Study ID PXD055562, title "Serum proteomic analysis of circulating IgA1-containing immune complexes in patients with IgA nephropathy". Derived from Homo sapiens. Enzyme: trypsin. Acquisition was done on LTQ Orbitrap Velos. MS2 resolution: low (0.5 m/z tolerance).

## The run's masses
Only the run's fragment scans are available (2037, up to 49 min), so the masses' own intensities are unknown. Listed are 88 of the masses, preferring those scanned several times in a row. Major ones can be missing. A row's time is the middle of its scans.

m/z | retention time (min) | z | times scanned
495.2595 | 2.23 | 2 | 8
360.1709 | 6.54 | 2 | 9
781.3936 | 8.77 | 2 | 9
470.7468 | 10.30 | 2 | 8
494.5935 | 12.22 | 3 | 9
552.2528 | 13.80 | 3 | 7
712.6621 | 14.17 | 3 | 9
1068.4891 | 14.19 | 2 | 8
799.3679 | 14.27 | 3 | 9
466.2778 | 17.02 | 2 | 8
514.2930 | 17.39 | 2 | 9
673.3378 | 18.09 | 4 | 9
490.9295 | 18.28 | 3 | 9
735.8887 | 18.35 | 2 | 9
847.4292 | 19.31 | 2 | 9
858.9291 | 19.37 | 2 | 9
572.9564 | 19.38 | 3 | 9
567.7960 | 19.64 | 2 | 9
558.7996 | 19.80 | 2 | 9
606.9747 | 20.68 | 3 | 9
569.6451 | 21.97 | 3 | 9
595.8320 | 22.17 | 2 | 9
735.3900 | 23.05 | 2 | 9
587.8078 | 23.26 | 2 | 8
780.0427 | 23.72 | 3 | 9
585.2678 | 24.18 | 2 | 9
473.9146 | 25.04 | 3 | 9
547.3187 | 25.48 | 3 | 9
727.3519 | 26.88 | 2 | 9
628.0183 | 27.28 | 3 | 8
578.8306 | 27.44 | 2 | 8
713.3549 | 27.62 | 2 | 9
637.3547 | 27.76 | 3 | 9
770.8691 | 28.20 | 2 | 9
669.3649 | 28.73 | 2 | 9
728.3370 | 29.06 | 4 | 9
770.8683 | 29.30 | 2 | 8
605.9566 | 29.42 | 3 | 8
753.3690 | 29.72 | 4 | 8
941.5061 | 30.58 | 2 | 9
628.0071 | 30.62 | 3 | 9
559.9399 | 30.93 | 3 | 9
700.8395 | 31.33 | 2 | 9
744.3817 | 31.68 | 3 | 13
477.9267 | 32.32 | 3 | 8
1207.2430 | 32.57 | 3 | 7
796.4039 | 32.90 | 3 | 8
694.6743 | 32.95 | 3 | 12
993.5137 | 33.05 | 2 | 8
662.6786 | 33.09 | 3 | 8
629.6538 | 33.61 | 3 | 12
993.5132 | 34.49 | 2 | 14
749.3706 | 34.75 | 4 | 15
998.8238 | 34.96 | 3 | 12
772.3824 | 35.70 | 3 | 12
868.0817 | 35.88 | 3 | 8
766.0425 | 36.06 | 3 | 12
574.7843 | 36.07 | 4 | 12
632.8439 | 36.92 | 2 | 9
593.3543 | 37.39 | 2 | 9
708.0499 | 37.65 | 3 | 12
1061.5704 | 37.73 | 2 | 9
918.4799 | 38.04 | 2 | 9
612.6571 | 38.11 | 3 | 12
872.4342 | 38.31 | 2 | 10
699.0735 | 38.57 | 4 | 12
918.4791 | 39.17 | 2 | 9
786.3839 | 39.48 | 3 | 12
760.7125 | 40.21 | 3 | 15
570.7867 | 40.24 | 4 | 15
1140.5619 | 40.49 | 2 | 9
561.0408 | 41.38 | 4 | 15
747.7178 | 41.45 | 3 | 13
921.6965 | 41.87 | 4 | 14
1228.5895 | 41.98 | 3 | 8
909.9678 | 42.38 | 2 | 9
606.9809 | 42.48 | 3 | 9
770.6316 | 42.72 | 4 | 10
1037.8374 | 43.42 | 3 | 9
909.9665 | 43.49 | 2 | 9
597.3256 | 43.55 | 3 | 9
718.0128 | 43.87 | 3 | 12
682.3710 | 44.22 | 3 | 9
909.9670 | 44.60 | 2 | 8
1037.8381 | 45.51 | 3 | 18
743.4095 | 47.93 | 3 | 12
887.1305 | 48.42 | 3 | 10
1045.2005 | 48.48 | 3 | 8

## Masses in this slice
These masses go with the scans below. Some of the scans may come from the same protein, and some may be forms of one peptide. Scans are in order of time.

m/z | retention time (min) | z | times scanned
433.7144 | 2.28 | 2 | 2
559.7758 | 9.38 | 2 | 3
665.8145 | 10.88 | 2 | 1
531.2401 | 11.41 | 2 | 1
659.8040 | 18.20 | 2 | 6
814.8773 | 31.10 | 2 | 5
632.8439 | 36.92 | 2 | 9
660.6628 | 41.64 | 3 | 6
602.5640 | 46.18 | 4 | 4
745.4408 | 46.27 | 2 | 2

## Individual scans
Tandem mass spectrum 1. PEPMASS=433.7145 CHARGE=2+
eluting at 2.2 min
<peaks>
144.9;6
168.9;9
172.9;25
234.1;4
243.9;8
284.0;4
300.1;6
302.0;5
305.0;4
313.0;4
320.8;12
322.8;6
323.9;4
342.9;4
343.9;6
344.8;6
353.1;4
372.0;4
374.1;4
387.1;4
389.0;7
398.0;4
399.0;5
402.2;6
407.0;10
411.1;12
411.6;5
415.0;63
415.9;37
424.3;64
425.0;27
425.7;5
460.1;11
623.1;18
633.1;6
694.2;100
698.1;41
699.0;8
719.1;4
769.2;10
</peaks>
Fragment matches: 234.1 is y2 +SK, 460.1 is y4 +PE, 623.1 is y5 +Y, 694.2 is y6 +A, 172.9 is b2 +TA, 243.9 is b3 +A, 407.0 is b4 +Y, 633.1 is b6 +PE, 389.0 is b4-H2O, 144.9 is a2, 424.3 is precursor-H2O++
Best hit: TAAYPESK
Chance of being right: 80%

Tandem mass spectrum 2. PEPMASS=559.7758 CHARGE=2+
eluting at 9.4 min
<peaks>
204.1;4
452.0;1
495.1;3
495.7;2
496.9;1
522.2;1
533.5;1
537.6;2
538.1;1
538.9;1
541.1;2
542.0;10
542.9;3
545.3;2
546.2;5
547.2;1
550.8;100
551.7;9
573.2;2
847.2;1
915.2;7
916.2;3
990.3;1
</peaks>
Fragment matches: 204.1 is y2 +GK, 546.2 is y5 +RGE, 495.1 is y9++, 573.2 is b5, 915.2 is b8 +RGE, 550.8 is precursor-H2O++, 547.2 is y5 M+1, 916.2 is b8 M+1
Best hit: ESLQDRGEGK
Chance of being right: 70%

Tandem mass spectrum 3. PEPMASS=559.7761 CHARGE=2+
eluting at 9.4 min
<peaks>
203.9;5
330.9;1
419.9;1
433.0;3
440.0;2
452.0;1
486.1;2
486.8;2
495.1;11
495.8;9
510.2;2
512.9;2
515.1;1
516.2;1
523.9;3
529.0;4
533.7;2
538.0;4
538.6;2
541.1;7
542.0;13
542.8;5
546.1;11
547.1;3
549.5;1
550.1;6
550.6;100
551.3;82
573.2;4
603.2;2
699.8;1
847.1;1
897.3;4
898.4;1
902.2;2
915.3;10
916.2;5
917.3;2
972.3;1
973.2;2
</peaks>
Fragment matches: 203.9 is y2 +GK, 546.1 is y5 +RGE, 495.1 is y9++, 573.2 is b5, 915.3 is b8 +RGE, 529.0 is y5-NH3, 440.0 is b4-H2O, 897.3 is b8-H2O, 550.6 is precursor-H2O++, 547.1 is y5 M+1, 916.2 is b8 M+1
Best hit: ESLQDRGEGK
Chance of being right: 99%

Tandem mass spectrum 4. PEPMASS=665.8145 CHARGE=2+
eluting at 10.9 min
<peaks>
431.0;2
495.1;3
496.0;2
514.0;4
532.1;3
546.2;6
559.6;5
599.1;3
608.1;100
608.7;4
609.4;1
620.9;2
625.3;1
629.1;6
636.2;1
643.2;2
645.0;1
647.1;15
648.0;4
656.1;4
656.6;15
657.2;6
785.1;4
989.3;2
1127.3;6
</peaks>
Compared with scan 3, the neutral mass is about 212.08 Da heavier. The peaks in common include scan 3's y5 and y9++. Shifted by that mass: scan 3's b5 to 785.1 (b7 here), b8 to 1127.3 (b10 here).
Fragment matches: 546.2 is y5, 495.1 is y9++, 559.6 is y10++ +E, 608.1 is y11++ +P, 785.1 is b7, 1127.3 is b10 +RGE, 643.2 is y6-H2O, 599.1 is y11-H2O++, 514.0 is a5, 656.6 is precursor-H2O++
Best hit: DPESLQDRGEGK
Chance of being right: 75%

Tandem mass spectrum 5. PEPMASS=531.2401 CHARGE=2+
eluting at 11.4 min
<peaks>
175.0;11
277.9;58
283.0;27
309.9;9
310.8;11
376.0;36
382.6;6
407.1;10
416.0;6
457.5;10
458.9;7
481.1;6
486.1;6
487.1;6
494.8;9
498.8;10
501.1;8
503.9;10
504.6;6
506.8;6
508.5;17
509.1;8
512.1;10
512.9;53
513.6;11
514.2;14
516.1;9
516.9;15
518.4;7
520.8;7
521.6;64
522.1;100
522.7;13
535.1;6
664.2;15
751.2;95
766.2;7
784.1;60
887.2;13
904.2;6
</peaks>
Fragment matches: 175.0 is y1 +R, 277.9 is y2 +C, 407.1 is y3 +E, 535.1 is y4 +K, 664.2 is y5 +E, 751.2 is y6 +S, 376.0 is y6++, 457.5 is y7++ +Y, 310.8 is b2 +FY, 784.1 is b6, 887.2 is b7 +C, 509.1 is b4-H2O, 766.2 is b6-H2O, 283.0 is a2, 522.1 is precursor-H2O++
Best hit: FYSEKECR
Chance of being right: 99%

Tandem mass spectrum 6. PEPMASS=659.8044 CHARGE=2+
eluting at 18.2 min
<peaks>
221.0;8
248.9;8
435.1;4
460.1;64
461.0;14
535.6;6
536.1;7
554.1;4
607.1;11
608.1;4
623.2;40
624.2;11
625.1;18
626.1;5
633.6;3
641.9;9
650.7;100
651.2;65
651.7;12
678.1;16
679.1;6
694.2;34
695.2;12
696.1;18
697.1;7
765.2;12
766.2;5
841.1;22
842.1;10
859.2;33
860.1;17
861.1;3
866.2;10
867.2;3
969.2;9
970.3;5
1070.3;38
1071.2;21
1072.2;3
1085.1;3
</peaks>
Fragment matches: 460.1 is y4, 623.2 is y5 +Y, 694.2 is y6 +A, 765.2 is y7 +A, 866.2 is y8 +T, 969.2 is y9 +C, 1070.3 is y10 +T, 535.6 is y10++, 248.9 is b2 +TF, 554.1 is b5 +TCT, 625.1 is b6 +A, 696.1 is b7 +A, 859.2 is b8 +Y, 435.1 is b4-H2O, 536.1 is b5-H2O, 607.1 is b6-H2O, 678.1 is b7-H2O, 841.1 is b8-H2O, 221.0 is a2, 650.7 is precursor-H2O++, 461.0 is y4 M+1, 608.1 is b6-H2O M+1, 624.2 is y5 M+1, 626.1 is b6 M+1, 679.1 is b7-H2O M+1, 695.2 is y6 M+1, 697.1 is b7 M+1, 766.2 is y7 M+1, 842.1 is b8-H2O M+1, 860.1 is b8 M+1, 867.2 is y8 M+1, 970.3 is y9 M+1, 1071.2 is y10 M+1
Best hit: TFTCTAAYPESK
Chance of being right: 99%

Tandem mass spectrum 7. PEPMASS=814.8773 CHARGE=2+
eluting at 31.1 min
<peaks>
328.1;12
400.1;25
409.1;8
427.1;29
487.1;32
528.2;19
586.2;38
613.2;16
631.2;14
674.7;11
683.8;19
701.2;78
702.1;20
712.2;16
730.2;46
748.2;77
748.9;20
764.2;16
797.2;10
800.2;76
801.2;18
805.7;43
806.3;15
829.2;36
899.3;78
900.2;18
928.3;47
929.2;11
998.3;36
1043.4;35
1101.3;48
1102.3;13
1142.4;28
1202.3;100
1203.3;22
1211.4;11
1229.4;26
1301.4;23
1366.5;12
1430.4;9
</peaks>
Fragment matches: 400.1 is y3 +HED, 487.1 is y4 +S, 586.2 is y5 +V, 701.2 is y6 +D, 800.2 is y7 +V, 899.3 is y8 +V, 998.3 is y9 +V, 1101.3 is y10 +C, 1202.3 is y11 +T, 1301.4 is y12 +V, 1430.4 is y13 +E, 764.2 is y14++ +P, 328.1 is b3 +TPE, 427.1 is b4 +V, 528.2 is b5 +T, 631.2 is b6 +C, 730.2 is b7 +V, 829.2 is b8 +V, 928.3 is b9 +V, 1043.4 is b10 +D, 1142.4 is b11 +V, 1229.4 is b12 +S, 1366.5 is b13 +H, 683.8 is b13++, 748.2 is b14++ +E, 409.1 is b4-H2O, 613.2 is b6-H2O, 712.2 is b7-H2O, 1211.4 is b12-H2O, 805.7 is precursor-H2O++, 702.1 is y6 M+1, 801.2 is y7 M+1, 900.2 is y8 M+1, 929.2 is b9 M+1, 1102.3 is y10 M+1, 1203.3 is y11 M+1
Best hit: TPEVTCVVVDVSHED
Chance of being right: 99%

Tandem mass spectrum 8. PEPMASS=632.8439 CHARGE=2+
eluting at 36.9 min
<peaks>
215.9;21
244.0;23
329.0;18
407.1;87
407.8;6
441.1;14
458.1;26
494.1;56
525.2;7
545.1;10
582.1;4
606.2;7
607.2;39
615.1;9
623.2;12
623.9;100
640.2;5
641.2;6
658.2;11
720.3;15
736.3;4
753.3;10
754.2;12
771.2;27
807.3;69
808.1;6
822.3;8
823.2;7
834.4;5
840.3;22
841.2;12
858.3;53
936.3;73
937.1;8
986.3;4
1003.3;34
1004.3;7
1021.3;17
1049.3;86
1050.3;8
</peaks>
Fragment matches: 244.0 is y2 +PK, 407.1 is y3 +Y, 494.1 is y4 +S, 607.2 is y5 +L, 720.3 is y6 +I, 807.3 is y7 +S, 936.3 is y8 +E, 1049.3 is y9 +L, 525.2 is y9++, 582.1 is y10++ +N, 215.9 is b2 +TN, 329.0 is b3 +L, 458.1 is b4 +E, 545.1 is b5 +S, 658.2 is b6 +I, 771.2 is b7 +L, 858.3 is b8 +S, 1021.3 is b9 +Y, 441.1 is b4-NH3, 640.2 is b6-H2O, 641.2 is b6-NH3, 753.3 is b7-H2O, 754.2 is b7-NH3, 840.3 is b8-H2O, 1003.3 is b9-H2O, 623.9 is precursor-H2O++, 841.2 is b8-H2O M+1, 937.1 is y8 M+1, 1050.3 is y9 M+1
Best hit: TNLESILSYPK
Chance of being right: 99%

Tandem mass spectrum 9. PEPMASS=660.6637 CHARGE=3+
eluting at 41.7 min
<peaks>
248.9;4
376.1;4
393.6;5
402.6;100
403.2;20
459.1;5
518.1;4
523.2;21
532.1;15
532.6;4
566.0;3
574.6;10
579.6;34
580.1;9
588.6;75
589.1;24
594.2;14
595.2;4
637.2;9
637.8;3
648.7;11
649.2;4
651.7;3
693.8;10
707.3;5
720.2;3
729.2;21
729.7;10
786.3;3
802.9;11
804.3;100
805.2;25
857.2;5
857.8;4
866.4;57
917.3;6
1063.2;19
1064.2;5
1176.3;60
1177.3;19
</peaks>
Fragment matches: 376.1 is y3 +TQK, 523.2 is y4 +F, 594.2 is y5 +A, 707.3 is y6 +L, 804.3 is y7 +P, 402.6 is y7++, 459.1 is y8++ +L, 866.4 is y16++, 248.9 is b2 +TF, 1063.2 is b10, 532.1 is b10++, 1176.3 is b11 +L, 588.6 is b11++, 637.2 is b12++ +P, 693.8 is b13++ +L, 729.2 is b14++ +A, 802.9 is b15++ +F, 786.3 is y7-H2O, 857.2 is y16-H2O++, 579.6 is b11-H2O++, 720.2 is b14-H2O++, 595.2 is y5 M+1, 805.2 is y7 M+1, 1064.2 is b10 M+1, 1177.3 is b11 M+1
Best hit: TFSCMVGHEALPLAFTQK
Chance of being right: 90%

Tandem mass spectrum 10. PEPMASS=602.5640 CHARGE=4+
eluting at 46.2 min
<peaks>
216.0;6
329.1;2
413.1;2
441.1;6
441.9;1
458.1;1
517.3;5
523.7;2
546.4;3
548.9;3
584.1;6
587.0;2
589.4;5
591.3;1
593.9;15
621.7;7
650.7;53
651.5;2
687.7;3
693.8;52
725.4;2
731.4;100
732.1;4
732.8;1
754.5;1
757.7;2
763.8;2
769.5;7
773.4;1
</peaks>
Fragment matches: 546.4 is y14+++, 584.1 is y15+++ +L, 621.7 is y16+++ +I, 731.4 is y19+++ +LES, 769.5 is y20+++ +N, 216.0 is b2 +TN, 329.1 is b3 +L, 650.7 is y17+++ or b17+++, 693.8 is y12++ or y18+++
Best hit: TNLESILSYPKDFTCVHQALK
Chance of being right: 99%

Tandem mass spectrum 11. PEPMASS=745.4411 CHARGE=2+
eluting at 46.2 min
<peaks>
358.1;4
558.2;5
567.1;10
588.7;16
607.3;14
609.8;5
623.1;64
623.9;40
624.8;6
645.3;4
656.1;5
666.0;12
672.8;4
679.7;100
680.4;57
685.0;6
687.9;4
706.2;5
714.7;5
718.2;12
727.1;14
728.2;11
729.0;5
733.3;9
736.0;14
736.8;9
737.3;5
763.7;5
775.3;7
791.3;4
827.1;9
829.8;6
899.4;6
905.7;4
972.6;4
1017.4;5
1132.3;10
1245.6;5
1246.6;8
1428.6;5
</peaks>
Fragment matches: 358.1 is y3 +LLL, 588.7 is y10++, 645.3 is y11++ +L, 607.3 is b5, 775.3 is b7 +PA, 1017.4 is b9 +LE, 1132.3 is b10 +D, 567.1 is b10++, 1245.6 is b11 +L, 623.1 is b11++, 679.7 is b12++ or y12-H2O++, 736.0 is precursor-H2O++
Best hit: LSLHRPALEDLLL
Chance of being right: 99%

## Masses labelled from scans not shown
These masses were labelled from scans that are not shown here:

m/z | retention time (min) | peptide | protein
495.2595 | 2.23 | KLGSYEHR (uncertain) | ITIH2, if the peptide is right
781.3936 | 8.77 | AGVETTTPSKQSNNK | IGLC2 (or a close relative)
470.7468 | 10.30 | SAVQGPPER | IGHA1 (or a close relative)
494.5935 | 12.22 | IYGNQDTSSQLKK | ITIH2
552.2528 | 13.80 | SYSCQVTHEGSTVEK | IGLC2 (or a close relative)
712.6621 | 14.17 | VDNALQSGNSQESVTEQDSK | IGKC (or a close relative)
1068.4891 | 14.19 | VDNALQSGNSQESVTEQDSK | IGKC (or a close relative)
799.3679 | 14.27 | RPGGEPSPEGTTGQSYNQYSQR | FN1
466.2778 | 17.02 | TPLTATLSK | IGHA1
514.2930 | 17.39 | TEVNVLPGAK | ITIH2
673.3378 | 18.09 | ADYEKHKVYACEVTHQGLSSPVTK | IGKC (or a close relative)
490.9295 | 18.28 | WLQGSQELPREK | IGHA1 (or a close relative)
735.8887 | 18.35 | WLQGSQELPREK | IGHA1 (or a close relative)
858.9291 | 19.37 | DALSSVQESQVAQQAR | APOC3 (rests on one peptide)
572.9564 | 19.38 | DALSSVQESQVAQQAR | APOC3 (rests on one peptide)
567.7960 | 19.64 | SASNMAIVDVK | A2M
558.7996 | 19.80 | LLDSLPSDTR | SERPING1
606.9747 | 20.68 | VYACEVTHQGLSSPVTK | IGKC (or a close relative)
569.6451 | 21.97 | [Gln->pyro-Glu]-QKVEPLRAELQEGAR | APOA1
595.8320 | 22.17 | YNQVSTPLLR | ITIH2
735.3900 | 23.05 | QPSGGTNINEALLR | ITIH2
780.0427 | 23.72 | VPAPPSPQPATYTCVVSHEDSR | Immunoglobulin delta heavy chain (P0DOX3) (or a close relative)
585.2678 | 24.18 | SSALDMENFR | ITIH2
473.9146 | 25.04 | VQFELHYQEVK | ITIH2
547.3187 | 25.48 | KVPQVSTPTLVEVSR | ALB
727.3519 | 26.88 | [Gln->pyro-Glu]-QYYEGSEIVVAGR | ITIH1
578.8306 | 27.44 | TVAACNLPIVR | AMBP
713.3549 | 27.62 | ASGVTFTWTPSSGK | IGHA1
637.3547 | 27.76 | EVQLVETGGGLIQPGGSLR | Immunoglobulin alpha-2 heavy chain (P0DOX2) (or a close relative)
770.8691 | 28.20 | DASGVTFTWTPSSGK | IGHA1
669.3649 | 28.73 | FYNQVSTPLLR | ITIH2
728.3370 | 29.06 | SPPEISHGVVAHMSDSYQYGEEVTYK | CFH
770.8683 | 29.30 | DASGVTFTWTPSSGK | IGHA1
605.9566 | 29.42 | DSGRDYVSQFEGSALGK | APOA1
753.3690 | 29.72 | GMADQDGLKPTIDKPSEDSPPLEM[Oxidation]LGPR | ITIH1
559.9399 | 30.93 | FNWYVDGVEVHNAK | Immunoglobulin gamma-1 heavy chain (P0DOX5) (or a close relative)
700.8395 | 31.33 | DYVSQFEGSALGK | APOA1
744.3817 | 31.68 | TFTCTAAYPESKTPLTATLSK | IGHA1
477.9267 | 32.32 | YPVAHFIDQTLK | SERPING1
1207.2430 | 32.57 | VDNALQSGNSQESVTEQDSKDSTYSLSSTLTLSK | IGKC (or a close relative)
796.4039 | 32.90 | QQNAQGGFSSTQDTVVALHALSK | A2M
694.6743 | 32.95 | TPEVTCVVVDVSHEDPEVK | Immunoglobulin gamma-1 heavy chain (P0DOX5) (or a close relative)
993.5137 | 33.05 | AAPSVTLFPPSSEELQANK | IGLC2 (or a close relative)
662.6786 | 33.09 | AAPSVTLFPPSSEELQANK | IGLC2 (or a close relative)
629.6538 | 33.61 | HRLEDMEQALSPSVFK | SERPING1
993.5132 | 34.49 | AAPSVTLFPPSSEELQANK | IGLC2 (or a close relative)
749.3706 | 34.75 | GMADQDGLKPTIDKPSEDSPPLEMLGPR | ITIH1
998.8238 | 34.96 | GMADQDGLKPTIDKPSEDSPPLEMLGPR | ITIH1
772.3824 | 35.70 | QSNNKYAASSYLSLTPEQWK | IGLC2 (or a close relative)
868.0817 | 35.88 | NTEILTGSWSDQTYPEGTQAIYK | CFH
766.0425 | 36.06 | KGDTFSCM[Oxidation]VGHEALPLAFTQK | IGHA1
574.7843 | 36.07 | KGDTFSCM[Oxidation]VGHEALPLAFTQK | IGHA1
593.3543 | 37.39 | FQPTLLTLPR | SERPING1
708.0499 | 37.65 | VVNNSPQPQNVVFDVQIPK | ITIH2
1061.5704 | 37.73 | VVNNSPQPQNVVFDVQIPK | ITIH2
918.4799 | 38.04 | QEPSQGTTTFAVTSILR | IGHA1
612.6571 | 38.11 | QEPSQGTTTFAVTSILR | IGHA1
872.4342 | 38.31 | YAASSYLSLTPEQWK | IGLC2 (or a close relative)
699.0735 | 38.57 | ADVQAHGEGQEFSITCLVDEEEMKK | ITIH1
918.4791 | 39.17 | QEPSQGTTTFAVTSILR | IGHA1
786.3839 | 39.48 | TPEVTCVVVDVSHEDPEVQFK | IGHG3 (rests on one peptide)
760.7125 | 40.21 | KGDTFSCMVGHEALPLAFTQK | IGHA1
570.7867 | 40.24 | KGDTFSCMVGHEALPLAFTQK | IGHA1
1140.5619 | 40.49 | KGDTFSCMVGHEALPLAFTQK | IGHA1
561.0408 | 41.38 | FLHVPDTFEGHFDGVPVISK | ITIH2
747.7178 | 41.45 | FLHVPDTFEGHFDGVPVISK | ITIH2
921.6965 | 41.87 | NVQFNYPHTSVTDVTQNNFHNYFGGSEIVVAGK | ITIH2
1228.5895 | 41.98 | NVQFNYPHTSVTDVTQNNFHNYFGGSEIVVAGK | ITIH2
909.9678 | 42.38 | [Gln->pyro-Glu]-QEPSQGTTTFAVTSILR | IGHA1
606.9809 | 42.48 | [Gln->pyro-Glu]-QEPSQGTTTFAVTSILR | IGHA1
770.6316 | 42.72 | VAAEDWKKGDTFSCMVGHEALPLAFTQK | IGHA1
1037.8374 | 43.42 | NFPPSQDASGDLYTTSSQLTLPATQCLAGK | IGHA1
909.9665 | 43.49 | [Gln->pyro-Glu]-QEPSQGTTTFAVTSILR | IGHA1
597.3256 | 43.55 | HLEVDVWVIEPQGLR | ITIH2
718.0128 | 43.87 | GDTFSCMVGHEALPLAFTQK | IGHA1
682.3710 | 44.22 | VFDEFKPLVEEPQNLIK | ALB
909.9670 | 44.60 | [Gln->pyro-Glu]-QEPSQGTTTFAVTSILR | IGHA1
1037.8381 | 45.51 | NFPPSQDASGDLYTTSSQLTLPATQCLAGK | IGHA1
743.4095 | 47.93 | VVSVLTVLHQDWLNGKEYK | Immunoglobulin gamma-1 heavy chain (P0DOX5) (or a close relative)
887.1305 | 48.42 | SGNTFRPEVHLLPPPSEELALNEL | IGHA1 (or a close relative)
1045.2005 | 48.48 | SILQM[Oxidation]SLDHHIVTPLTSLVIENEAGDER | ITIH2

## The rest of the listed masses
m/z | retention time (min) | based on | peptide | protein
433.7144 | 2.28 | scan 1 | TAAYPESK (uncertain) | IGHA1, if the peptide is right
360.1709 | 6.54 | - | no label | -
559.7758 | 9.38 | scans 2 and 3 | ESLQDRGEGK | SERPING1
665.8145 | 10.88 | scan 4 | DPESLQDRGEGK (uncertain) | SERPING1, if the peptide is right
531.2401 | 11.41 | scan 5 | FYSEKECR | AMBP
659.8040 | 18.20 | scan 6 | TFTCTAAYPESK | IGHA1
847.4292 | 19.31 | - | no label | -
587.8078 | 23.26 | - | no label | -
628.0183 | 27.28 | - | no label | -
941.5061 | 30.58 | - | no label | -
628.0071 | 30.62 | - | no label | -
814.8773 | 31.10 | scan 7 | TPEVTCVVVDVSHED | Immunoglobulin gamma-1 heavy chain (P0DOX5) (or a close relative)
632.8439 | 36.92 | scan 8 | TNLESILSYPK | SERPING1
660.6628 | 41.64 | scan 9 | TFSCMVGHEALPLAFTQK | IGHA1 (or a close relative)
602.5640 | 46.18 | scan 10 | TNLESILSYPKDFTCVHQALK | SERPING1
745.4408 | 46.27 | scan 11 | LSLHRPALEDLLL | IGHA1 (or a close relative)

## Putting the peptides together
- Scans 3, 8 and 10: 3 peptides of Plasma protease C1 inhibitor (SERPING1, P05155). These scans cover residues 35-44 and 191-211 of its 500 residues. Scans 2 and 4 may belong here too.
- Scans 6, 9 and 11: 3 peptides of Immunoglobulin heavy constant alpha 1 (IGHA1, P01876). These scans cover residues 127-139, 201-212 and 310-327 of its 398 residues. 2 of the peptides could also come from a close relative. Scan 1 may belong here too.